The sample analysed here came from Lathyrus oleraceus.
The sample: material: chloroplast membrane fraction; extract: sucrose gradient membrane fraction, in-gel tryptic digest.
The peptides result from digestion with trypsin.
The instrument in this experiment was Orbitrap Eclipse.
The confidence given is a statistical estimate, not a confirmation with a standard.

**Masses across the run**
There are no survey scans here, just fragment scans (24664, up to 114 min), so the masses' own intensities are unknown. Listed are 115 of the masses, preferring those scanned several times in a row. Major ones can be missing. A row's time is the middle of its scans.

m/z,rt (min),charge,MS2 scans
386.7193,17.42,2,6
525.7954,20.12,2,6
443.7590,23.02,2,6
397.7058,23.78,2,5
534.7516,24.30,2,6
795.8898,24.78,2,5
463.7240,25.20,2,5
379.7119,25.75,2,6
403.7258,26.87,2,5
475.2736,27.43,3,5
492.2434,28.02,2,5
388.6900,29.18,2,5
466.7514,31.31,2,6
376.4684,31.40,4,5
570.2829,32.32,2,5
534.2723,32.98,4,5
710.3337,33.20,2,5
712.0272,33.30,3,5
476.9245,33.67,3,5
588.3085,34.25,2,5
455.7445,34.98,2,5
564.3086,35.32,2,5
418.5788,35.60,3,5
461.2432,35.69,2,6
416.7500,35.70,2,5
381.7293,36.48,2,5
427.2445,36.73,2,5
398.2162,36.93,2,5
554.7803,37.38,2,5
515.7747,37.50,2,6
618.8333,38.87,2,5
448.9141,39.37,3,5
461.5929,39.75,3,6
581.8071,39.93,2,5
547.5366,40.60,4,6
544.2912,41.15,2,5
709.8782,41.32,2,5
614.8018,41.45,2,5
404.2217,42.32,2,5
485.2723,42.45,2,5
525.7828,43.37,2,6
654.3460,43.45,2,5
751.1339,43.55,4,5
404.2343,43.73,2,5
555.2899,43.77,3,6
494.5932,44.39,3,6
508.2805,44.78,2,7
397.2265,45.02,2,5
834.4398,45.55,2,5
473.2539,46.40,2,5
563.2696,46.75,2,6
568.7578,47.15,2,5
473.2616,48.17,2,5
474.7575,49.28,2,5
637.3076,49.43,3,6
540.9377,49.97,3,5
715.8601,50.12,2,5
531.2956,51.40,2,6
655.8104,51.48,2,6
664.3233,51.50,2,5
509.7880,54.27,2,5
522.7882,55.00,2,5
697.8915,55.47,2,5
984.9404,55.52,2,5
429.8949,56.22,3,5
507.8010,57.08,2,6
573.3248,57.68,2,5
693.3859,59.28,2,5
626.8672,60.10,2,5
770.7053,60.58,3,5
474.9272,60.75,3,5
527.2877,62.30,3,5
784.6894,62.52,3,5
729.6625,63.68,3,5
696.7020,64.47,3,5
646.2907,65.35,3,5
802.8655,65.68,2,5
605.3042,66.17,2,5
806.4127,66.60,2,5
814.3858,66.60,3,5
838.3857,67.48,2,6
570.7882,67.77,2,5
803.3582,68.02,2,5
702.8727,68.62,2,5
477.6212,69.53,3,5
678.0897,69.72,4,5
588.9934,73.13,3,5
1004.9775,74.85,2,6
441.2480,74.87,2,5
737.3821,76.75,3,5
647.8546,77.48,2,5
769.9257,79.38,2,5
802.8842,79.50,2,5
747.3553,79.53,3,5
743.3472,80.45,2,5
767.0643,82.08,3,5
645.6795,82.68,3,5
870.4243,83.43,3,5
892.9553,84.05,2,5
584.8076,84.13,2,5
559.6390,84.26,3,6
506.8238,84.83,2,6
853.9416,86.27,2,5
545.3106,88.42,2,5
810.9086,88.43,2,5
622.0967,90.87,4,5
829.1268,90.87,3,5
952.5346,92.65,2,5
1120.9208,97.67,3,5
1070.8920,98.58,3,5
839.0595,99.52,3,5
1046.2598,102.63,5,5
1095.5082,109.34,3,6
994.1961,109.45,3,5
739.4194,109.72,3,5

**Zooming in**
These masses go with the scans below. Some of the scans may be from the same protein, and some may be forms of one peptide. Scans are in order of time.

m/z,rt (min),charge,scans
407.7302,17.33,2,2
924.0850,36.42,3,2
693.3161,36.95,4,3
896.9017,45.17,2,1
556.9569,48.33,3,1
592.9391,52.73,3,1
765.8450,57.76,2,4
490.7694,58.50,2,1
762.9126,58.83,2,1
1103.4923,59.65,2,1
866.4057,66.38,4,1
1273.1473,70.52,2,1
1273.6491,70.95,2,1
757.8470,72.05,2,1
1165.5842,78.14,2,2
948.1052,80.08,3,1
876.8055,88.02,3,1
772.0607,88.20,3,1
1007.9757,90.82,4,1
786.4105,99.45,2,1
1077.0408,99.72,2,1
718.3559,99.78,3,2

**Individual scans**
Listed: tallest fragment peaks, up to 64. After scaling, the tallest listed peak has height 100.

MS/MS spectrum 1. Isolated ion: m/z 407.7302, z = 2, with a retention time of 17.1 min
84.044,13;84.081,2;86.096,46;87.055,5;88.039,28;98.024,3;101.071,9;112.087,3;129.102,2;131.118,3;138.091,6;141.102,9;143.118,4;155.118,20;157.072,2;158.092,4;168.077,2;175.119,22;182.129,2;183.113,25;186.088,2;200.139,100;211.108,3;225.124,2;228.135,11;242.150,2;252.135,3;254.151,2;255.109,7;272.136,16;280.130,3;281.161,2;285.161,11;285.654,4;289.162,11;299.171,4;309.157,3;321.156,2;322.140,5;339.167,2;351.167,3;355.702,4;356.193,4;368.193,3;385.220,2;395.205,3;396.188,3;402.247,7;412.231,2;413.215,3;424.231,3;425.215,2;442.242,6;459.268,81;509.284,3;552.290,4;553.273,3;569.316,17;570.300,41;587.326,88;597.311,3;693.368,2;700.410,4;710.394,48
Putative IDs:
* NLQGLNR [0.99]
Protein: Protein TOC75, chloroplastic (TOC75, Q43715)
Fragment matches: 175.119 is y1; 289.162 is y2; 402.247 is y3; 459.268 is y4; 587.326 is y5; 700.410 is y6; 228.135 is b2; 356.193 is b3; 413.215 is b4; 158.092 is y1-NH3; 272.136 is y2-NH3; 385.220 is y3-NH3; 442.242 is y4-NH3; 570.300 is y5-NH3; 285.654 is y5-NH3(2+); 211.108 is b2-NH3; 339.167 is b3-NH3; 395.205 is b4-H2O; 396.188 is b4-NH3; 87.055 is a1; 200.139 is a2; 186.088 is internal QG; 242.150 is internal LQ; 299.171 is internal LQG; 84.044 is immonium Q-NH3; 86.096 is immonium L/I; 101.071 is immonium Q; 112.087 is immonium R-NH3

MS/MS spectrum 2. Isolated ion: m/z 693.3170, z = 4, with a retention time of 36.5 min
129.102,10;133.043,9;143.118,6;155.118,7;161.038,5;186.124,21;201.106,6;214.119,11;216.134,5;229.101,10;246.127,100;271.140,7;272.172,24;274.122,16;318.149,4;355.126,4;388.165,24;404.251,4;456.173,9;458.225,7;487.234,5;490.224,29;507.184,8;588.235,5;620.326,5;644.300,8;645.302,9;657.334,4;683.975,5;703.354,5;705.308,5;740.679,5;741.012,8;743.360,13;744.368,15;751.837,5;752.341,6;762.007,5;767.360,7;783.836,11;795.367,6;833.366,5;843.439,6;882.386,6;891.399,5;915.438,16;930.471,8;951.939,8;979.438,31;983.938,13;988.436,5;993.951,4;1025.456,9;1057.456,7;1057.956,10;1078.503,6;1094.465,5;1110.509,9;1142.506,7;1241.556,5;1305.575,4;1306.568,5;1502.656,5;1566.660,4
Putative IDs:
* C[+57.0215]INVGLMGQSKPVEM[+31.9898]DPDM[+15.9949]SEKEK [0.25]
* C[+57.0215]INVGLM[+31.9898]GQSKPVEMDPDM[+15.9949]SEKEK [0.15]
* another sequence or form [0.60]
Same sequence; the site is what is uncertain.
Protein: Protein TOC75, chloroplastic (TOC75, Q43715), if the peptide is right
Fragment matches (first sequence): 404.251 is y3; 620.326 is y5; 767.360 is y6; 882.386 is y7; 979.438 is y8; 490.224 is y8(2+); 1094.465 is y9; 1057.456 is y18(2+); 705.308 is y18(3+); 1142.506 is y20(2+); 762.007 is y20(3+); 274.122 is b2; 388.165 is b3; 487.234 is b4; 657.334 is b6; 129.102 is y1-H2O; 915.438 is y8-CH4SO; 458.225 is y8-CH4SO(2+); 1025.456 is y18-CH4SO(2+); 1110.509 is y20-CH4SO(2+); 133.043 is a1; 246.127 is a2; 186.124 is internal NV-CO; 214.119 is internal NV; 216.134 is internal SK; 271.140 is internal NVG; 1057.956 is y18(2+) 13C

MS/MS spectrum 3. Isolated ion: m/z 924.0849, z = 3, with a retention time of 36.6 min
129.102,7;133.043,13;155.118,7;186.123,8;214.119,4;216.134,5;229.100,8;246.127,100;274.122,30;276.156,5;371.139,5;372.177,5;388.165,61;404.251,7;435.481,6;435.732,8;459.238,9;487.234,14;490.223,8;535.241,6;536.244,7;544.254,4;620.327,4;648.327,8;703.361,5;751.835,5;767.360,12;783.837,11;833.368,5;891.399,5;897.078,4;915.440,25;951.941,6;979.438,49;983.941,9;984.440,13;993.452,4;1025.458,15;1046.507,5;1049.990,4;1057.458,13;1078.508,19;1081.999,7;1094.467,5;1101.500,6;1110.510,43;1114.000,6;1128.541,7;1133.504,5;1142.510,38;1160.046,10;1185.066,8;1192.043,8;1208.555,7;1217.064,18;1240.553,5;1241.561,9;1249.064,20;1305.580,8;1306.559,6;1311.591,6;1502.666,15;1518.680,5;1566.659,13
Putative IDs:
* C[+57.0215]INVGLM[+15.9949]GQSKPVEM[+31.9898]DPDMSEKEK [0.25]
* C[+57.0215]INVGLM[+15.9949]GQSKPVEMDPDM[+31.9898]SEKEK [0.15]
* another sequence or form [0.60]
Same sequence; the site is what is uncertain.
Protein: Protein TOC75, chloroplastic (TOC75, Q43715), if the peptide is right
Fragment matches (first sequence): 276.156 is y2; 404.251 is y3; 620.327 is y5; 1566.659 is y13; 783.837 is y13(2+); 891.399 is y15(2+); 983.941 is y17(2+); 1057.458 is y18(2+); 1114.000 is y19(2+); 1142.510 is y20(2+); 1192.043 is y21(2+); 1249.064 is y22(2+); 274.122 is b2; 388.165 is b3; 487.234 is b4; 544.254 is b5; 129.102 is y1-H2O; 1025.458 is y18-CH4SO(2+); 1081.999 is y19-CH4SO(2+); 1110.510 is y20-CH4SO(2+); 1133.504 is y20-H2O(2+); 1160.046 is y21-CH4SO(2+); 1217.064 is y22-CH4SO(2+); 1240.553 is y22-NH3(2+); 371.139 is b3-NH3; 133.043 is a1; 246.127 is a2; 459.238 is a4; 186.123 is internal NV-CO; 214.119 is internal NV; 216.134 is internal SK; 984.440 is y17(2+) 13C

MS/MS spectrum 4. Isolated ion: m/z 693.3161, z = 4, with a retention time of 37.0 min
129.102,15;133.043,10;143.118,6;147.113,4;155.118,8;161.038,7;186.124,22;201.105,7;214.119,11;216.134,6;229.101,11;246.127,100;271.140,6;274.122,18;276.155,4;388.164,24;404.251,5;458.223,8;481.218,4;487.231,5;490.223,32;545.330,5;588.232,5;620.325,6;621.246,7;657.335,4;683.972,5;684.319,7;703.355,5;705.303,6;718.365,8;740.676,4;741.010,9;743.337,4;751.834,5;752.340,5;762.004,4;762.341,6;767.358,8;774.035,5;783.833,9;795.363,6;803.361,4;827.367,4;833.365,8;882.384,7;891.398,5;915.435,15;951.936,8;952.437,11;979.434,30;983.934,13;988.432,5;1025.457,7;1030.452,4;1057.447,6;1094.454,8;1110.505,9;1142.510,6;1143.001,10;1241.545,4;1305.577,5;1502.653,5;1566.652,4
Putative IDs:
* C[+57.0215]INVGLMGQSKPVEM[+31.9898]DPDM[+15.9949]SEKEK [0.55]
* C[+57.0215]INVGLM[+31.9898]GQSKPVEMDPDM[+15.9949]SEKEK [0.30]
* another sequence or form [0.15]
Same sequence; the site is what is uncertain.
Protein: Protein TOC75, chloroplastic (TOC75, Q43715)
Fragment matches (first sequence): 147.113 is y1; 276.155 is y2; 404.251 is y3; 620.325 is y5; 767.358 is y6; 882.384 is y7; 979.434 is y8; 490.223 is y8(2+); 1094.454 is y9; 1057.447 is y18(2+); 705.303 is y18(3+); 1142.510 is y20(2+); 762.004 is y20(3+); 274.122 is b2; 388.164 is b3; 487.231 is b4; 657.335 is b6; 129.102 is y1-H2O; 915.435 is y8-CH4SO; 458.223 is y8-CH4SO(2+); 481.218 is y8-H2O(2+); 1025.457 is y18-CH4SO(2+); 1110.505 is y20-CH4SO(2+); 133.043 is a1; 246.127 is a2; 186.124 is internal NV-CO; 214.119 is internal NV; 216.134 is internal SK; 271.140 is internal NVG; 762.341 is y20(3+) 13C

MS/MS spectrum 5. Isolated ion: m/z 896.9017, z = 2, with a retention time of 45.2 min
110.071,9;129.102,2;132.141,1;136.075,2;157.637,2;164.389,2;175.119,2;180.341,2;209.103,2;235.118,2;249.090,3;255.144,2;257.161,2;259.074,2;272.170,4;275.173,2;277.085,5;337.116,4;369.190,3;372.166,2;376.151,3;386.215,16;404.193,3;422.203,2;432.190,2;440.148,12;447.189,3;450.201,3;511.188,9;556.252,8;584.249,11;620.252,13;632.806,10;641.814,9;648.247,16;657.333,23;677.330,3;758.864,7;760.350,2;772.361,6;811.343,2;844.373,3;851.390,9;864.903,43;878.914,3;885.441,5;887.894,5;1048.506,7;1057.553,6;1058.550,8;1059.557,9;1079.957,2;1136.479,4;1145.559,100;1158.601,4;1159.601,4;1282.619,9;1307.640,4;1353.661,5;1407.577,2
Putative IDs:
* M[+15.9949]EYAHPYLDGVDNPR [0.99]
Protein: Protein TOC75, chloroplastic (TOC75, Q43715)
Fragment matches: 175.119 is y1; 272.170 is y2; 386.215 is y3; 657.333 is y6; 772.361 is y7; 885.441 is y8; 1048.506 is y9; 1145.559 is y10; 1282.619 is y11; 641.814 is y11(2+); 1353.661 is y12; 677.330 is y12(2+); 758.864 is y13(2+); 277.085 is b2; 440.148 is b3; 511.188 is b4; 648.247 is b5; 1136.479 is b9; 1407.577 is b12; 255.144 is y2-NH3; 369.190 is y3-NH3; 632.806 is y11-H2O(2+); 259.074 is b2-H2O; 376.151 is b3-CH4SO; 447.189 is b4-CH4SO; 584.249 is b5-CH4SO; 249.090 is a2; 620.252 is a5; 864.903 is prec-CH4SO(2+); 887.894 is prec-H2O(2+); 209.103 is internal AH; 235.118 is internal HP; 372.166 is internal YAH; 110.071 is immonium H; 136.075 is immonium Y

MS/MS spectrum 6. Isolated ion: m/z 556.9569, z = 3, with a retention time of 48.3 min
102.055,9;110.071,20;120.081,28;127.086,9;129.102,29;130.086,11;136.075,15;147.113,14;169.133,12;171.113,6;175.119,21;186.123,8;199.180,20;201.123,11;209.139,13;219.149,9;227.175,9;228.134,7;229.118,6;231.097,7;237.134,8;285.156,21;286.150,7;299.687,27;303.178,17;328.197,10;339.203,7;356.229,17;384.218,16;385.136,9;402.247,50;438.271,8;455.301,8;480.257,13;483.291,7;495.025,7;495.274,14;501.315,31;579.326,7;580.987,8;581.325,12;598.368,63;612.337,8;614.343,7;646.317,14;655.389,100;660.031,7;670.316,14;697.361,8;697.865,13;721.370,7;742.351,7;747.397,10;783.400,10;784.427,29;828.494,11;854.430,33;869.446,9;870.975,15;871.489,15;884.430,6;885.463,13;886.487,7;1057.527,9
Putative IDs:
* LGNVVEGN[+0.9840]TEGPVVQR [0.90]
Protein: Protein TOC75, chloroplastic (TOC75, Q43715)
Fragment matches: 175.119 is y1; 303.178 is y2; 402.247 is y3; 501.315 is y4; 598.368 is y5; 299.687 is y5(2+); 655.389 is y6; 328.197 is y6(2+); 784.427 is y7; 1057.527 is y10; 171.113 is b2; 285.156 is b3; 483.291 is b5; 612.337 is b6; 286.150 is y2-NH3; 455.301 is a5; 201.123 is internal VE-CO; 228.134 is internal VQ; 229.118 is internal VE; 231.097 is internal TE; 102.055 is immonium E

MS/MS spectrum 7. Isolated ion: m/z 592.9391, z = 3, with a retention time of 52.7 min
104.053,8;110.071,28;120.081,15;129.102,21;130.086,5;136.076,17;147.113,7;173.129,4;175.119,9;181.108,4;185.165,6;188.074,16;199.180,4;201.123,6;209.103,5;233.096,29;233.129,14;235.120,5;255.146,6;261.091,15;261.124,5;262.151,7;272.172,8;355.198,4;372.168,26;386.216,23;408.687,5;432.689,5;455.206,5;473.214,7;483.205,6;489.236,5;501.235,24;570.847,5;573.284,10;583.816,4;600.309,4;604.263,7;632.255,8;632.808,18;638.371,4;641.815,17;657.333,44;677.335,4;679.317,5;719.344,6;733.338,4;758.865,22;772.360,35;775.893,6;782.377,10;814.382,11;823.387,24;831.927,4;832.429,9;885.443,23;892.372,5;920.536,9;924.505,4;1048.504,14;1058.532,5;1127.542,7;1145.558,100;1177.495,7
Against scan 5, this peptide measures about 15.99 Da lighter. Shared peaks include that scan's y6, y7, y8, y9, y10, y11(2+), y12(2+) and y13(2+). Moved by the same mass: that scan's b2 to 261.091, b5 to 632.255.
Putative IDs:
* MEYAHPYLDGVDNPR [0.99]
Protein: Protein TOC75, chloroplastic (TOC75, Q43715)
Fragment matches: 175.119 is y1; 272.172 is y2; 386.216 is y3; 600.309 is y5; 657.333 is y6; 772.360 is y7; 885.443 is y8; 1048.504 is y9; 1145.558 is y10; 573.284 is y10(2+); 641.815 is y11(2+); 677.335 is y12(2+); 758.865 is y13(2+); 823.387 is y14(2+); 261.091 is b2; 632.255 is b5; 892.372 is b7; 1177.495 is b10; 255.146 is y2-NH3; 1127.542 is y10-H2O; 632.808 is y11-H2O(2+); 814.382 is y14-H2O(2+); 233.096 is a2; 181.108 is internal AH-CO; 209.103 is internal AH; 233.129 is internal PY-CO; 235.120 is internal HP; 261.124 is internal PY; 372.168 is internal YAH; 489.236 is internal PYLD; 104.053 is immonium M; 110.071 is immonium H; 136.076 is immonium Y

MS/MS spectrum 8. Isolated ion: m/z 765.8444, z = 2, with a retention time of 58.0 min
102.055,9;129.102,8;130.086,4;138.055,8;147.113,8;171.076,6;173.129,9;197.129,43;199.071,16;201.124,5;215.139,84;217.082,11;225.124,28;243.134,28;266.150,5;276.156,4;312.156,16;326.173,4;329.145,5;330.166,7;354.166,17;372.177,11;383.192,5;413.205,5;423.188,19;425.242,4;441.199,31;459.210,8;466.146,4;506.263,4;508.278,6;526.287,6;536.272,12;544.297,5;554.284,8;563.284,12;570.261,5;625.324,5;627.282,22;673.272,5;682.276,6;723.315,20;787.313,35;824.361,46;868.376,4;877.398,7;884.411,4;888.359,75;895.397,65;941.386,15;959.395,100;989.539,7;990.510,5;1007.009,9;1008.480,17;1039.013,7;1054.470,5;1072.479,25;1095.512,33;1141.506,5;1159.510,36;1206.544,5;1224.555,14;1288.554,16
Putative IDs:
* ELESLATC[+57.0215]GM[+15.9949]FEK [0.99]
Protein: Protein TOC75, chloroplastic (TOC75, Q43715)
Fragment matches: 147.113 is y1; 276.156 is y2; 570.261 is y4; 627.282 is y5; 787.313 is y6; 888.359 is y7; 959.395 is y8; 1072.479 is y9; 1159.510 is y10; 1288.554 is y11; 243.134 is b2; 372.177 is b3; 459.210 is b4; 129.102 is y1-H2O; 130.086 is y1-NH3; 506.263 is y4-CH4SO; 563.284 is y5-CH4SO; 723.315 is y6-CH4SO; 824.361 is y7-CH4SO; 895.397 is y8-CH4SO; 941.386 is y8-H2O; 1008.480 is y9-CH4SO; 1054.470 is y9-H2O; 1095.512 is y10-CH4SO; 1141.506 is y10-H2O; 1224.555 is y11-CH4SO; 225.124 is b2-H2O; 354.166 is b3-H2O; 441.199 is b4-H2O; 554.284 is b5-H2O; 625.324 is b6-H2O; 102.055 is a1; 215.139 is a2; 173.129 is internal SL-CO; 199.071 is internal ES-H2O; 201.124 is internal SL; 217.082 is internal ES; 312.156 is internal LES-H2O; 330.166 is internal LES; 466.146 is internal TC[+57.0215]GM[+15.9949]

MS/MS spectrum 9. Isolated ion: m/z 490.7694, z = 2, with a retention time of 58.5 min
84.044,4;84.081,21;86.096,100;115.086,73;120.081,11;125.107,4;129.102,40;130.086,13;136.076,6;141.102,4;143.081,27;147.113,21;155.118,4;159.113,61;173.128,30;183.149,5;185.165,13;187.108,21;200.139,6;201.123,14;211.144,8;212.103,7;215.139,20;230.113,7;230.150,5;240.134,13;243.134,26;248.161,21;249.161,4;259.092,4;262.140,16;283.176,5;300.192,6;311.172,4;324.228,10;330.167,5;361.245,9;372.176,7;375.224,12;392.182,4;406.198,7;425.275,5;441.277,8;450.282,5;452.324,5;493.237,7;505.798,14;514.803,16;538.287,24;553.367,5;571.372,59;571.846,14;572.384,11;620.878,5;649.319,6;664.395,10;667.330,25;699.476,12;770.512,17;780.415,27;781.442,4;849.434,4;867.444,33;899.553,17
Putative IDs:
* LSIQ[+0.9840]YLDK [0.99]
Protein: Protein TOC75, chloroplastic (TOC75, Q43715)
Fragment matches: 147.113 is y1; 262.140 is y2; 375.224 is y3; 538.287 is y4; 667.330 is y5; 780.415 is y6; 867.444 is y7; 201.123 is b2; 129.102 is y1-H2O; 130.086 is y1-NH3; 649.319 is y5-H2O; 849.434 is y7-H2O; 173.128 is a2; 330.167 is internal SIQ[+0.9840]; 392.182 is internal YLD; 406.198 is internal IQ[+0.9840]Y; 84.081 is immonium K-NH3; 86.096 is immonium L/I; 136.076 is immonium Y

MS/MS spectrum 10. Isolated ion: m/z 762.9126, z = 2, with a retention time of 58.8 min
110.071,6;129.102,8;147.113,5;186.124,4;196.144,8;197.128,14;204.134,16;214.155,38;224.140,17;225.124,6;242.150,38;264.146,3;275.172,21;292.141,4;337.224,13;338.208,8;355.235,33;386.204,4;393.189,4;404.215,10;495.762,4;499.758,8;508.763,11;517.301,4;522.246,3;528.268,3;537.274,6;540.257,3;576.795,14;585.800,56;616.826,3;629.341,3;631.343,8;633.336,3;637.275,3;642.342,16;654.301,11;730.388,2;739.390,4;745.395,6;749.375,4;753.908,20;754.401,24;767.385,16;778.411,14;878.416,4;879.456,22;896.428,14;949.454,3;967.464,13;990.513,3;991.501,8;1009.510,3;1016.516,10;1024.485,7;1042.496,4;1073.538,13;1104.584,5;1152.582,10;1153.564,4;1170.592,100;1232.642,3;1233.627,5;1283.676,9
Putative IDs:
* QLLPGHTFNIEAGK [0.99]
Protein: Protein TOC75, chloroplastic (TOC75, Q43715)
Fragment matches: 147.113 is y1; 204.134 is y2; 275.172 is y3; 404.215 is y4; 517.301 is y5; 631.343 is y6; 778.411 is y7; 879.456 is y8; 1016.516 is y9; 508.763 is y9(2+); 1073.538 is y10; 537.274 is y10(2+); 1170.592 is y11; 585.800 is y11(2+); 1283.676 is y12; 642.342 is y12(2+); 242.150 is b2; 355.235 is b3; 129.102 is y1-H2O; 186.124 is y2-H2O; 386.204 is y4-H2O; 499.758 is y9-H2O(2+); 528.268 is y10-H2O(2+); 1152.582 is y11-H2O; 1153.564 is y11-NH3; 576.795 is y11-H2O(2+); 633.336 is y12-H2O(2+); 224.140 is b2-H2O; 225.124 is b2-NH3; 337.224 is b3-H2O; 338.208 is b3-NH3; 629.341 is b6-NH3; 730.388 is b7-NH3; 990.513 is b9-H2O; 991.501 is b9-NH3; 495.762 is b9-H2O(2+); 1104.584 is b10-NH3; 1232.642 is b11-H2O; 1233.627 is b11-NH3; 616.826 is b11-H2O(2+); 214.155 is a2; 753.908 is prec-H2O(2+); 754.401 is prec-NH3(2+); 292.141 is internal PGH; 393.189 is internal PGHT; 540.257 is internal PGHTF; 654.301 is internal PGHTFN; 110.071 is immonium H

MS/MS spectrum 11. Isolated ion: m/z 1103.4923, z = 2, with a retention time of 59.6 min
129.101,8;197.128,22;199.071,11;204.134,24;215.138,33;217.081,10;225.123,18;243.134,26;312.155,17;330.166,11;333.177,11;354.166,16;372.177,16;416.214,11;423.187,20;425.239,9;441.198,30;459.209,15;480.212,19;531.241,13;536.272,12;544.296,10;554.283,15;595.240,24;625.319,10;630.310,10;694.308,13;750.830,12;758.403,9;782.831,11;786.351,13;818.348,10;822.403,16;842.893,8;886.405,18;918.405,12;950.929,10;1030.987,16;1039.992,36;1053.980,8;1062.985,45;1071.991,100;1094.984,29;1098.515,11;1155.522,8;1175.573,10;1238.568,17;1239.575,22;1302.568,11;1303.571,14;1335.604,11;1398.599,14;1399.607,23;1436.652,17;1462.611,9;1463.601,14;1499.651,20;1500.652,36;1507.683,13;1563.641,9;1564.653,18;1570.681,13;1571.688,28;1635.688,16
Against scan 8, the neutral mass is about 675.30 Da heavier. Shared peaks include scan 8's b2, b3 and b4. Moved by the same mass: scan 8's y1 to 822.403 (y7 here), y5 to 1302.568 (y11 here), y6 to 1462.611 (y12 here), y7 to 1563.641 (y13 here).
Putative IDs:
* ELESLATC[+57.0215]GM[+15.9949]FEKVDM[+15.9949]EGK [0.99]
Protein: Protein TOC75, chloroplastic (TOC75, Q43715)
Fragment matches: 204.134 is y2; 333.177 is y3; 480.212 is y4; 595.240 is y5; 694.308 is y6; 822.403 is y7; 1098.515 is y9; 1302.568 is y11; 1462.611 is y12; 1563.641 is y13; 243.134 is b2; 372.177 is b3; 459.209 is b4; 129.101 is y1-H2O; 416.214 is y4-CH4SO; 531.241 is y5-CH4SO; 630.310 is y6-CH4SO; 758.403 is y7-CH4SO; 1238.568 is y11-CH4SO; 1398.599 is y12-CH4SO; 1499.651 is y13-CH4SO; 1570.681 is y14-CH4SO; 225.123 is b2-H2O; 354.166 is b3-H2O; 441.198 is b4-H2O; 554.283 is b5-H2O; 625.319 is b6-H2O; 886.405 is b8-H2O; 215.138 is a2; 1094.984 is prec-NH3(2+); 312.155 is internal LES-H2O; 330.166 is internal LES; 1239.575 is y11-CH4SO 13C; 1303.571 is y11 13C; 1399.607 is y12-CH4SO 13C; 1500.652 is y13-CH4SO 13C

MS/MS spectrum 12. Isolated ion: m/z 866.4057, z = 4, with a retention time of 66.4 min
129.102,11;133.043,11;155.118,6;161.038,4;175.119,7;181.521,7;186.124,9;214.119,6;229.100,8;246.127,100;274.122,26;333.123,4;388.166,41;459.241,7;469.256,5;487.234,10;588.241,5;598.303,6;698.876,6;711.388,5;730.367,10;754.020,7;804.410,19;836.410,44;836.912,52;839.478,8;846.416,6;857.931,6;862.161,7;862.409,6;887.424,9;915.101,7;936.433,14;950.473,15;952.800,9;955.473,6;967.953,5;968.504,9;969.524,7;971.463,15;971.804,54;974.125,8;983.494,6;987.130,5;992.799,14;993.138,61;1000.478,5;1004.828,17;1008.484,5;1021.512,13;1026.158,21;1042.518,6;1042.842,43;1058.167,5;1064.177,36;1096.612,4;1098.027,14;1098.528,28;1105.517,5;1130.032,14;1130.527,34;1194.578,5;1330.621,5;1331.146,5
Putative IDs:
* C[+57.0215]INVGLMGQSKPVEM[+31.9898]DPDM[+15.9949]SEKEKIEFFR [0.20]
* C[+57.0215]INVGLM[+31.9898]GQSKPVEMDPDM[+15.9949]SEKEKIEFFR [0.15]
* another sequence or form [0.65]
Same sequence; the site is what is uncertain.
Protein: Protein TOC75, chloroplastic (TOC75, Q43715), if the peptide is right
Fragment matches (first sequence): 175.119 is y1; 469.256 is y3; 598.303 is y4; 711.388 is y5; 839.478 is y6; 1096.612 is y8; 730.367 is y11(2+); 836.410 is y13(2+); 992.799 is y25(3+); 274.122 is b2; 388.166 is b3; 487.234 is b4; 804.410 is y13-CH4SO(2+); 936.433 is b17-NH3(2+); 133.043 is a1; 246.127 is a2; 459.241 is a4; 862.161 is prec-NH3(4+); 836.912 is y13(2+) 13C; 862.409 is prec-NH3(4+) 13C

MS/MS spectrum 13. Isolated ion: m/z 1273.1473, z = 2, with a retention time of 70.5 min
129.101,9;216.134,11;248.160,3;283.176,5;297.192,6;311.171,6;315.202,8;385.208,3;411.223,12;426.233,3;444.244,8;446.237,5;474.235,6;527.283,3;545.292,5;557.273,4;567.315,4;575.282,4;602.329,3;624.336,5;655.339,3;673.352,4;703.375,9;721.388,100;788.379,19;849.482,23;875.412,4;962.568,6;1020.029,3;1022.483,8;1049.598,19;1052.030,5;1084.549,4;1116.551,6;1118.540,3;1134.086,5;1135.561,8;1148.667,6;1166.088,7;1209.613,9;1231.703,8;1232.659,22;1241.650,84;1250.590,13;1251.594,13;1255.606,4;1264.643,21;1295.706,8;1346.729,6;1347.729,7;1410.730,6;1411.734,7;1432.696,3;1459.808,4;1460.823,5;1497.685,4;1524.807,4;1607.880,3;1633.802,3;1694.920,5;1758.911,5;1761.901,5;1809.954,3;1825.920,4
Putative IDs:
* SKVETQDSFLDM[+15.9949]VSLKPGGVYTK [0.99]
Protein: Protein TOC75, chloroplastic (TOC75, Q43715)
Fragment matches: 248.160 is y2; 411.223 is y3; 567.315 is y5; 624.336 is y6; 721.388 is y7; 849.482 is y8; 962.568 is y9; 1049.598 is y10; 1148.667 is y11; 1295.706 is y12; 1410.730 is y13; 216.134 is b2; 315.202 is b3; 444.244 is b4; 545.292 is b5; 673.352 is b6; 788.379 is b7; 875.412 is b8; 1022.483 is b9; 1135.561 is b10; 1250.590 is b11; 129.101 is y1-H2O; 703.375 is y7-H2O; 1231.703 is y12-CH4SO; 1346.729 is y13-CH4SO; 1459.808 is y14-CH4SO; 297.192 is b3-H2O; 426.233 is b4-H2O; 527.283 is b5-H2O; 655.339 is b6-H2O; 1118.540 is b10-NH3; 1432.696 is b13-CH4SO; 1264.643 is prec-NH3(2+); 283.176 is internal KPG; 311.171 is internal PGGV; 474.235 is internal PGGVY; 575.282 is internal PGGVYT; 1251.594 is b11 13C; 1347.729 is y13-CH4SO 13C; 1411.734 is y13 13C; 1460.823 is y14-CH4SO 13C

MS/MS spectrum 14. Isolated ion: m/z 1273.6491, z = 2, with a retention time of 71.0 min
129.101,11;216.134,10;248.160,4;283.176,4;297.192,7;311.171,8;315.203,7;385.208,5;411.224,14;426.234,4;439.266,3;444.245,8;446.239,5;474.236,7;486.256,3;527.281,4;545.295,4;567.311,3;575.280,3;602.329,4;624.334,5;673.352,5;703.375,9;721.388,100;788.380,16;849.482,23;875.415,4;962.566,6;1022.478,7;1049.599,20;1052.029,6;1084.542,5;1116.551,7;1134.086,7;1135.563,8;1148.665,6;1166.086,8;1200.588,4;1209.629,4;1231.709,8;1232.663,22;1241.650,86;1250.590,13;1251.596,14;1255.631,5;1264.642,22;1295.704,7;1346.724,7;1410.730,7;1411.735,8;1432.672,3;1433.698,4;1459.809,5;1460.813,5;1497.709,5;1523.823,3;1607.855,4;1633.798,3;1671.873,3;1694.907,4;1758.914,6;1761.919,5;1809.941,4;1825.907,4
Putative IDs:
* SKVETQDSFLDM[+15.9949]VSLKPGGVYTK selected as M+1 [0.99]
Protein: Protein TOC75, chloroplastic (TOC75, Q43715)
Fragment matches: 248.160 is y2; 411.224 is y3; 567.311 is y5; 624.334 is y6; 721.388 is y7; 849.482 is y8; 962.566 is y9; 1049.599 is y10; 1148.665 is y11; 1295.704 is y12; 1410.730 is y13; 1523.823 is y14; 216.134 is b2; 315.203 is b3; 444.245 is b4; 545.295 is b5; 673.352 is b6; 788.380 is b7; 875.415 is b8; 1022.478 is b9; 1135.563 is b10; 1250.590 is b11; 129.101 is y1-H2O; 703.375 is y7-H2O; 1231.709 is y12-CH4SO; 1346.724 is y13-CH4SO; 1459.809 is y14-CH4SO; 297.192 is b3-H2O; 426.234 is b4-H2O; 527.281 is b5-H2O; 1264.642 is prec-NH3(2+); 283.176 is internal KPG; 311.171 is internal PGGV; 474.236 is internal PGGVY; 575.280 is internal PGGVYT; 1251.596 is b11 13C; 1411.735 is y13 13C; 1460.813 is y14-CH4SO 13C

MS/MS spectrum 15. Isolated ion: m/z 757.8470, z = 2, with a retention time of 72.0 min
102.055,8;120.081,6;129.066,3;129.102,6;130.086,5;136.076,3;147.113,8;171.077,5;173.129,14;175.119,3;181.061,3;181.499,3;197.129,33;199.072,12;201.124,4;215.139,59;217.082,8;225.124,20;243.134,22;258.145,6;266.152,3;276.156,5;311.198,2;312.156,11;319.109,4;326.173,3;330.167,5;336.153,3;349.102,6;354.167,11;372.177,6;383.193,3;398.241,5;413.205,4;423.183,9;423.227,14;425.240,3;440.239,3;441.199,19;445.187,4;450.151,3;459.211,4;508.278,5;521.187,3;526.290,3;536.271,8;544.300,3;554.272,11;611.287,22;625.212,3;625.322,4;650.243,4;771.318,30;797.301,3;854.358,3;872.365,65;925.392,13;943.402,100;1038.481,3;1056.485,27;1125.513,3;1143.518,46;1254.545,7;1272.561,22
Relative to scan 8, the neutral mass is about 15.99 Da lighter. The peaks in common include scan 8's b2, b3, b4, y1 and y2. Moved by the same mass: that scan's y5 to 611.287, y6 to 771.318, y7 to 872.365, y8 to 943.402, y9 to 1056.485.
Putative IDs:
* ELESLATC[+57.0215]GMFEK [0.99]
Protein: Protein TOC75, chloroplastic (TOC75, Q43715)
Fragment matches: 147.113 is y1; 276.156 is y2; 423.227 is y3; 611.287 is y5; 771.318 is y6; 872.365 is y7; 943.402 is y8; 1056.485 is y9; 1143.518 is y10; 1272.561 is y11; 243.134 is b2; 372.177 is b3; 459.211 is b4; 129.102 is y1-H2O; 130.086 is y1-NH3; 258.145 is y2-H2O; 854.358 is y7-H2O; 925.392 is y8-H2O; 1038.481 is y9-H2O; 1125.513 is y10-H2O; 1254.545 is y11-H2O; 225.124 is b2-H2O; 354.167 is b3-H2O; 441.199 is b4-H2O; 625.322 is b6-H2O; 102.055 is a1; 215.139 is a2; 173.129 is internal SL-CO; 199.072 is internal ES-H2O; 201.124 is internal SL; 217.082 is internal ES; 312.156 is internal LES-H2O; 319.109 is internal TC[+57.0215]G; 330.167 is internal LES; 349.102 is internal C[+57.0215]GM; 450.151 is internal TC[+57.0215]GM; 120.081 is immonium F

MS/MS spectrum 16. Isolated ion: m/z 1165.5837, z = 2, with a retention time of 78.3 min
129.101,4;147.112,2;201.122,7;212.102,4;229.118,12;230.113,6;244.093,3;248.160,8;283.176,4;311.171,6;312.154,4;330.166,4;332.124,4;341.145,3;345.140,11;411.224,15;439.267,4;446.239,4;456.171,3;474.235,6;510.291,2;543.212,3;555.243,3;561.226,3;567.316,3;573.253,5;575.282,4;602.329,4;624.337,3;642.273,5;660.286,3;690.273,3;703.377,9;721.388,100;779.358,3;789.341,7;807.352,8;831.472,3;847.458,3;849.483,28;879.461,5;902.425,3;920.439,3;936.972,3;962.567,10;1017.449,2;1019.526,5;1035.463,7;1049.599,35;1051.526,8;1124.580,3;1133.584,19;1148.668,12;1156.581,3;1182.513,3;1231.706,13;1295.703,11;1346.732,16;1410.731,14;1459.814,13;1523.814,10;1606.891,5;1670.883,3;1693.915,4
Compared with scan 13, the neutral mass is about 215.13 Da lighter. The peaks in common include that scan's y6, y7, y8, y9, y10, y11, y12 and y13. Moved by the same mass: scan 13's b4 to 229.118 (b2 here), b5 to 330.166 (b3 here), b7 to 573.253 (b5 here), b8 to 660.286 (b6 here), b9 to 807.352 (b7 here).
Putative IDs:
* VETQDSFLDM[+15.9949]VSLKPGGVYTK [0.99]
Protein: Protein TOC75, chloroplastic (TOC75, Q43715)
Fragment matches: 147.112 is y1; 248.160 is y2; 411.224 is y3; 510.291 is y4; 567.316 is y5; 624.337 is y6; 721.388 is y7; 849.483 is y8; 962.567 is y9; 1049.599 is y10; 1148.668 is y11; 1295.703 is y12; 1410.731 is y13; 1523.814 is y14; 1670.883 is y15; 879.461 is y16(2+); 936.972 is y17(2+); 1051.526 is y19(2+); 229.118 is b2; 330.166 is b3; 573.253 is b5; 660.286 is b6; 807.352 is b7; 920.439 is b8; 1035.463 is b9; 129.101 is y1-H2O; 703.377 is y7-H2O; 831.472 is y8-H2O; 1231.706 is y12-CH4SO; 1346.732 is y13-CH4SO; 1459.814 is y14-CH4SO; 1606.891 is y15-CH4SO; 1693.915 is y16-CH4SO; 847.458 is y16-CH4SO(2+); 1019.526 is y19-CH4SO(2+); 312.154 is b3-H2O; 555.243 is b5-H2O; 642.273 is b6-H2O; 789.341 is b7-H2O; 902.425 is b8-H2O; 1017.449 is b9-H2O; 201.122 is a2; 779.358 is a7; 1133.584 is prec-CH4SO(2+); 1156.581 is prec-H2O(2+); 212.102 is internal PGG; 230.113 is internal TQ; 244.093 is internal QD; 283.176 is internal KPG; 311.171 is internal PGGV; 345.140 is internal TQD; 474.235 is internal PGGVY; 575.282 is internal PGGVYT

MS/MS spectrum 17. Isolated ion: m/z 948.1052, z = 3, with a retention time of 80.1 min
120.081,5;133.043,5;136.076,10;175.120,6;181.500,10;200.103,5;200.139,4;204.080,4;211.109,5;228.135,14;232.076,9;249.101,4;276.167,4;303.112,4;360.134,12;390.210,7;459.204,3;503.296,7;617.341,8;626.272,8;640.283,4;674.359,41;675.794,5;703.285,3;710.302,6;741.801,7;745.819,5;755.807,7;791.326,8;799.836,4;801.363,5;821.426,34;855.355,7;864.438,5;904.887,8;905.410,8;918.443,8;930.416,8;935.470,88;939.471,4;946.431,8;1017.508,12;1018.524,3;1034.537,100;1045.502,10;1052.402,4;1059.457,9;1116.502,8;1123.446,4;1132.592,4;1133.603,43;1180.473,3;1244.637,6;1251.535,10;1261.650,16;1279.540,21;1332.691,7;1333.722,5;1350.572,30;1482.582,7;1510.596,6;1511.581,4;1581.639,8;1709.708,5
Putative IDs:
* VQSWYHEEGYAC[+57.0215]AQVVNFGNLNTR [0.99]
Protein: Protein TOC75, chloroplastic (TOC75, Q43715)
Fragment matches: 175.120 is y1; 276.167 is y2; 390.210 is y3; 503.296 is y4; 617.341 is y5; 674.359 is y6; 821.426 is y7; 935.470 is y8; 1034.537 is y9; 1133.603 is y10; 1261.650 is y11; 1332.691 is y12; 228.135 is b2; 801.363 is b6; 930.416 is b7; 1059.457 is b8; 1279.540 is b10; 640.283 is b10(2+); 1350.572 is b11; 675.794 is b11(2+); 1510.596 is b12; 755.807 is b12(2+); 1581.639 is b13; 791.326 is b13(2+); 1709.708 is b14; 855.355 is b14(2+); 904.887 is b15(2+); 918.443 is y8-NH3; 1017.508 is y9-NH3; 1244.637 is y11-NH3; 211.109 is b2-NH3; 200.139 is a2; 200.103 is internal AQ; 204.080 is internal AC[+57.0215]-CO; 232.076 is internal AC[+57.0215]; 303.112 is internal AC[+57.0215]A; 360.134 is internal C[+57.0215]AQ; 459.204 is internal C[+57.0215]AQV; 120.081 is immonium F; 133.043 is immonium C(cam); 136.076 is immonium Y

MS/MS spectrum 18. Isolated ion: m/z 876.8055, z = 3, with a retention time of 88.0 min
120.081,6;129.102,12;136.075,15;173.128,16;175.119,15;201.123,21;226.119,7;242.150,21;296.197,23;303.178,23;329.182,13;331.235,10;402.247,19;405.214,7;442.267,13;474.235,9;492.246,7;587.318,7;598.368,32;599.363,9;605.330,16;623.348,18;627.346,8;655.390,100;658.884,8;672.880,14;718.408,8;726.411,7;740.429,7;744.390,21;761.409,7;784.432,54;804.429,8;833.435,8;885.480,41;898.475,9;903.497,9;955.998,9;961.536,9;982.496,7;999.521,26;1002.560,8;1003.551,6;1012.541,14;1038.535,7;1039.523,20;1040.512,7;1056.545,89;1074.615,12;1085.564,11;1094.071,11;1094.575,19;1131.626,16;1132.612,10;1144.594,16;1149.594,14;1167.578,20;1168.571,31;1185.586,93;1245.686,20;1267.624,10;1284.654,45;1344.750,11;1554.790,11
Against scan 6, the neutral mass is about 959.55 Da heavier. Shared peaks include scan 6's y1, y2, y3, y5, y6 and y7.
Putative IDs:
* LSIQYLDKLGNVVEGNTEGPVVQR [0.99]
Protein: Protein TOC75, chloroplastic (TOC75, Q43715)
Fragment matches: 175.119 is y1; 303.178 is y2; 402.247 is y3; 598.368 is y5; 655.390 is y6; 784.432 is y7; 885.480 is y8; 999.521 is y9; 1056.545 is y10; 1185.586 is y11; 1284.654 is y12; 1554.790 is y15; 955.998 is y18(2+); 1012.541 is y19(2+); 1094.071 is y20(2+); 201.123 is b2; 442.267 is b4; 605.330 is b5; 718.408 is b6; 833.435 is b7; 961.536 is b8; 1074.615 is b9; 1245.686 is b11; 623.348 is b11(2+); 1344.750 is b12; 672.880 is b12(2+); 982.496 is y9-NH3; 1038.535 is y10-H2O; 1039.523 is y10-NH3; 1167.578 is y11-H2O; 1267.624 is y12-NH3; 1085.564 is y20-NH3(2+); 1149.594 is y21-NH3(2+); 296.197 is b3-H2O; 587.318 is b5-H2O; 173.128 is a2; 242.150 is internal IQ; 329.182 is internal SIQ; 405.214 is internal IQY; 492.246 is internal SIQY; 136.075 is immonium Y; 1094.575 is y20(2+) 13C

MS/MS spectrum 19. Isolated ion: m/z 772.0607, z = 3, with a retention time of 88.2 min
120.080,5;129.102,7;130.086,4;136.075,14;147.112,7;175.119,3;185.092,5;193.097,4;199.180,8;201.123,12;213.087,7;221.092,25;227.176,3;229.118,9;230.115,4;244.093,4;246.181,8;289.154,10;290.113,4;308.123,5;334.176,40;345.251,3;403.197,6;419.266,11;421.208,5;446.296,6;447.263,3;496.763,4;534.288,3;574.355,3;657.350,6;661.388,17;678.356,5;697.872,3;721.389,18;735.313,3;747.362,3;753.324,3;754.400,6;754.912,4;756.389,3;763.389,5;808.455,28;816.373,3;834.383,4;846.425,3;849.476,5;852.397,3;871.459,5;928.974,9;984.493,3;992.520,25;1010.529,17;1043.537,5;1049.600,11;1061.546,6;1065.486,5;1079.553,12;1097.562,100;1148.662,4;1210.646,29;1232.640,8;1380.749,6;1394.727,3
Against scan 16, the neutral mass is about 15.99 Da lighter. The peaks in common include that scan's b2, y1, y7, y8, y10 and y11. Moved by the same mass, divided by the ion's charge: scan 16's y13 to 1394.727, y16(2+) to 871.459, y17(2+) to 928.974, y19(2+) to 1043.537.
Putative IDs:
* VETQDSFLDMVSLKPGGVYTK [0.99]
Protein: Protein TOC75, chloroplastic (TOC75, Q43715)
Fragment matches: 147.112 is y1; 721.389 is y7; 849.476 is y8; 1049.600 is y10; 1148.662 is y11; 1394.727 is y13; 697.872 is y13(2+); 754.400 is y14(2+); 871.459 is y16(2+); 928.974 is y17(2+); 1043.537 is y19(2+); 229.118 is b2; 129.102 is y1-H2O; 130.086 is y1-NH3; 984.493 is y18-NH3(2+); 201.123 is a2; 421.208 is internal GVYT; 120.080 is immonium F; 136.075 is immonium Y

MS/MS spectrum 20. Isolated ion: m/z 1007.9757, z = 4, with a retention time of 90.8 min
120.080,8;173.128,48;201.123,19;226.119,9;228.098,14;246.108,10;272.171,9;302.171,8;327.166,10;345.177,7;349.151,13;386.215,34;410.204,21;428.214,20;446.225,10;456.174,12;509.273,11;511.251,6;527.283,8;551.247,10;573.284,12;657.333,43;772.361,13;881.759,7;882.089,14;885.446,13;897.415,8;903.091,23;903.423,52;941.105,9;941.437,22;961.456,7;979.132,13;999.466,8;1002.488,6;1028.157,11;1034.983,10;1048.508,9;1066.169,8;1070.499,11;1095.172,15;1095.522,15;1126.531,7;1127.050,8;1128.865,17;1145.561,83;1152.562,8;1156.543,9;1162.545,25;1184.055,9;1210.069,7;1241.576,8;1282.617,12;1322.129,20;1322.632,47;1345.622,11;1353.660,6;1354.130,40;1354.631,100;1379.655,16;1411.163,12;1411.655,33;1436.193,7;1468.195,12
Compared with scan 5, this peptide measures about 2236.08 Da heavier. Shared peaks include scan 5's y3, y6, y7, y8, y9, y10, y11 and y12.
Putative IDs:
* SLTGSVTTSNFLNPQDDLAFKM[+15.9949]EYAHPYLDGVDNPR [0.99]
Protein: Protein TOC75, chloroplastic (TOC75, Q43715)
Fragment matches: 272.171 is y2; 386.215 is y3; 657.333 is y6; 772.361 is y7; 885.446 is y8; 1048.508 is y9; 1145.561 is y10; 573.284 is y10(2+); 1282.617 is y11; 428.214 is y11(3+); 1353.660 is y12; 1184.055 is y20(2+); 1241.576 is y21(2+); 1354.130 is y23(2+); 903.091 is y23(3+); 1411.163 is y24(2+); 941.105 is y24(3+); 201.123 is b2; 302.171 is b3; 446.225 is b5; 1095.522 is b11; 1322.129 is y23-CH4SO(2+); 1345.622 is y23-NH3(2+); 527.283 is b6-H2O; 173.128 is a2; 226.119 is internal PQ; 228.098 is internal TGS-H2O; 246.108 is internal TGS; 345.177 is internal TGSV; 349.151 is internal SNF; 456.174 is internal PQDD; 120.080 is immonium F; 903.423 is y23(3+) 13C; 941.437 is y24(3+) 13C; 1322.632 is y23-CH4SO(2+) 13C; 1354.631 is y23(2+) 13C; 1411.655 is y24(2+) 13C

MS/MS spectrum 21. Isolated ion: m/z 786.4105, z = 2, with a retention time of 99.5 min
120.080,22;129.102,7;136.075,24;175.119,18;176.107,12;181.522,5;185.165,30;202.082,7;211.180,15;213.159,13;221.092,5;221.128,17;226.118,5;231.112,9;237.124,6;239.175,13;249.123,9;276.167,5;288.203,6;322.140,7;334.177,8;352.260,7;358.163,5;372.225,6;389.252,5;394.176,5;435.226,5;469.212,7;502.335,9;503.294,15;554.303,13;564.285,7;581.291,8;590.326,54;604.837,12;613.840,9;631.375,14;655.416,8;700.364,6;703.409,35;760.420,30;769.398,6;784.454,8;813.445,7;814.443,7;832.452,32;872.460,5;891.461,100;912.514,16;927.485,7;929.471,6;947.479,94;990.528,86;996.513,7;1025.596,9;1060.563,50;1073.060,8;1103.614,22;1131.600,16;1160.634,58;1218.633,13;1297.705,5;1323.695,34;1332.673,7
Putative IDs:
* FTYGLVMEEIITR [0.99]
Protein: Protein TOC75, chloroplastic (TOC75, Q43715)
Fragment matches: 175.119 is y1; 276.167 is y2; 389.252 is y3; 502.335 is y4; 631.375 is y5; 760.420 is y6; 891.461 is y7; 990.528 is y8; 1103.614 is y9; 1160.634 is y10; 1323.695 is y11; 249.123 is b2; 469.212 is b4; 372.225 is y3-NH3; 231.112 is b2-H2O; 394.176 is b3-H2O; 564.285 is b5-H2O; 221.128 is a2; 221.092 is internal YG; 322.140 is internal TYG; 334.177 is internal YGL; 435.226 is internal TYGL; 120.080 is immonium F; 136.075 is immonium Y
Further peaks fit a co-eluting peptide: VLSNKIEQLNSAIDEISSQLR (3+, m/z 786.43): 213.159 is b2; 288.203 is y2; 503.294 is y4; 590.326 is y5; 655.416 is b6; 703.409 is y6; 784.454 is b7; 832.452 is y7; 912.514 is b8; 947.479 is y8; 1025.596 is b9; 1060.563 is y9; 1131.600 is y10; 1218.633 is y11; 1297.705 is b12; 1332.673 is y12

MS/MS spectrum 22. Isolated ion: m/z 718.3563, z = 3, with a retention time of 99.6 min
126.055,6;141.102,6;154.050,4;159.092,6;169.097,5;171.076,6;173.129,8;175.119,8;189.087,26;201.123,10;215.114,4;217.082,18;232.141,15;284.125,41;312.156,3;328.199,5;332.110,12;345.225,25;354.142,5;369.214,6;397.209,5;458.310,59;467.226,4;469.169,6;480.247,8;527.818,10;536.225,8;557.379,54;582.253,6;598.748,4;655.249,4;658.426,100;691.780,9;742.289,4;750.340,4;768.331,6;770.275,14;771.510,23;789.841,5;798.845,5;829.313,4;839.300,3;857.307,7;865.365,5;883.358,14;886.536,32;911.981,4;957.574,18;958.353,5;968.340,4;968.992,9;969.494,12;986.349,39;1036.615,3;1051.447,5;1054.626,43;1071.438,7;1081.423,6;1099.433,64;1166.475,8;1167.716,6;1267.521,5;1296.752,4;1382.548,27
Putative IDs:
* SEDWDSHELPADITVLLGR [0.98]
Protein: Protein TOC75, chloroplastic (TOC75, Q43715)
Fragment matches: 175.119 is y1; 232.141 is y2; 345.225 is y3; 458.310 is y4; 557.379 is y5; 658.426 is y6; 771.510 is y7; 886.536 is y8; 957.574 is y9; 1054.626 is y10; 527.818 is y10(2+); 1167.716 is y11; 1296.752 is y12; 968.992 is y17(2+); 217.082 is b2; 332.110 is b3; 857.307 is b7; 986.349 is b8; 1099.433 is b9; 598.748 is b10(2+); 1267.521 is b11; 1382.548 is b12; 691.780 is b12(2+); 798.845 is b14(2+); 215.114 is y2-NH3; 328.199 is y3-NH3; 1036.615 is y10-H2O; 839.300 is b7-H2O; 968.340 is b8-H2O; 1081.423 is b9-H2O; 789.841 is b14-H2O(2+); 189.087 is a2; 829.313 is a7; 958.353 is a8; 1071.438 is a9; 141.102 is internal PA-CO; 169.097 is internal PA; 173.129 is internal TV-CO; 201.123 is internal TV; 284.125 is internal PAD; 354.142 is internal SHE; 397.209 is internal LPAD; 467.226 is internal SHEL; 469.169 is internal DSHE; 159.092 is immonium W; 969.494 is y17(2+) 13C

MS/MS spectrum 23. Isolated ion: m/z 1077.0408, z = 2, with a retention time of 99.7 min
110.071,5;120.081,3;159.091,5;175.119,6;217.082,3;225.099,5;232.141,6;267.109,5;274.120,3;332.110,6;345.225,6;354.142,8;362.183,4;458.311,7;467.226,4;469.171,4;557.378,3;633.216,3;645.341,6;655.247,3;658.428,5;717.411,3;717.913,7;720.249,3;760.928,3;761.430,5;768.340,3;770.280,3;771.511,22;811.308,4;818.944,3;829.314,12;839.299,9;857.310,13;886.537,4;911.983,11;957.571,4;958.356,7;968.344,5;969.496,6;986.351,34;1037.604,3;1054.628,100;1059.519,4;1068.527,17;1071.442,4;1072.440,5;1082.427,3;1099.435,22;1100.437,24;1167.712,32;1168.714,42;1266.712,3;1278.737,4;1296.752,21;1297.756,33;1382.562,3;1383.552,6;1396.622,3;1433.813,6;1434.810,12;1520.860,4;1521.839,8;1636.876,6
The same neutral mass as scan 22, in a different charge state and at about the same time. Shared peaks include scan 22's y5, y6, y7, y8, y9, y10, y11 and y12.
Putative IDs:
* SEDWDSHELPADITVLLGR [0.90]
Protein: Protein TOC75, chloroplastic (TOC75, Q43715)
Fragment matches: 175.119 is y1; 232.141 is y2; 345.225 is y3; 458.311 is y4; 557.378 is y5; 658.428 is y6; 771.511 is y7; 886.537 is y8; 957.571 is y9; 1054.628 is y10; 1167.712 is y11; 1296.752 is y12; 1433.813 is y13; 717.411 is y13(2+); 1520.860 is y14; 760.928 is y14(2+); 217.082 is b2; 332.110 is b3; 633.216 is b5; 720.249 is b6; 857.310 is b7; 986.351 is b8; 1099.435 is b9; 1382.562 is b12; 1037.604 is y10-NH3; 1278.737 is y12-H2O; 839.299 is b7-H2O; 968.344 is b8-H2O; 829.314 is a7; 958.356 is a8; 1071.442 is a9; 1068.527 is prec-NH3(2+); 225.099 is internal SH; 267.109 is internal HE; 354.142 is internal SHE; 467.226 is internal SHEL; 469.171 is internal DSHE; 110.071 is immonium H; 159.091 is immonium W; 761.430 is y14(2+) 13C; 1072.440 is a9 13C; 1100.437 is b9 13C; 1168.714 is y11 13C; 1297.756 is y12 13C

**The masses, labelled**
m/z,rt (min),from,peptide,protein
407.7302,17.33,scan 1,NLQGLNR,TOC75
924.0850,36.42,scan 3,C[+57.0215]INVGLM[+15.9949]GQSKPVEM[+31.9898]DPDMSEKEK (only a guess),"TOC75, if the peptide is right"
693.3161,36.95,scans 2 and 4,C[+57.0215]INVGLMGQSKPVEM[+31.9898]DPDM[+15.9949]SEKEK (site uncertain),TOC75
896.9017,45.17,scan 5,M[+15.9949]EYAHPYLDGVDNPR,TOC75
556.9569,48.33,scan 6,LGNVVEGN[+0.9840]TEGPVVQR,TOC75
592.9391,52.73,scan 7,MEYAHPYLDGVDNPR,TOC75
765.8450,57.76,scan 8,ELESLATC[+57.0215]GM[+15.9949]FEK,TOC75
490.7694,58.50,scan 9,LSIQ[+0.9840]YLDK,TOC75
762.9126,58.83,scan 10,QLLPGHTFNIEAGK,TOC75
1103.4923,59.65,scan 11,ELESLATC[+57.0215]GM[+15.9949]FEKVDM[+15.9949]EGK,TOC75
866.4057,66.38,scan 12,C[+57.0215]INVGLMGQSKPVEM[+31.9898]DPDM[+15.9949]SEKEKIEFFR (only a guess),"TOC75, if the peptide is right"
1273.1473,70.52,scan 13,SKVETQDSFLDM[+15.9949]VSLKPGGVYTK,TOC75
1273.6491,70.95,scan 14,SKVETQDSFLDM[+15.9949]VSLKPGGVYTK selected as M+1,TOC75
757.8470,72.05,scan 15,ELESLATC[+57.0215]GMFEK,TOC75
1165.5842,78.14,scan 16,VETQDSFLDM[+15.9949]VSLKPGGVYTK,TOC75
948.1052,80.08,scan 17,VQSWYHEEGYAC[+57.0215]AQVVNFGNLNTR,TOC75
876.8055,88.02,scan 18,LSIQYLDKLGNVVEGNTEGPVVQR,TOC75
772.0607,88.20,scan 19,VETQDSFLDMVSLKPGGVYTK,TOC75
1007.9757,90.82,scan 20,SLTGSVTTSNFLNPQDDLAFKM[+15.9949]EYAHPYLDGVDNPR,TOC75
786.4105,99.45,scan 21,FTYGLVMEEIITR,TOC75
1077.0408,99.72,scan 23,SEDWDSHELPADITVLLGR,TOC75
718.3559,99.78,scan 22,SEDWDSHELPADITVLLGR,TOC75

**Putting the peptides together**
- Scans 1, 4, 5, 6, 7, 8, 9, 10, 11, 13, 14, 15, 16, 17, 18, 19, 20, 21, 22 and 23: 15 peptides of Protein TOC75, chloroplastic (TOC75, Q43715). These scans cover residues 136-154, 175-197, 203-221, 247-270, 323-346, 360-383, 388-401, 477-519 and 570-582 of its 809 residues. Scans 2, 3 and 12 may belong here too.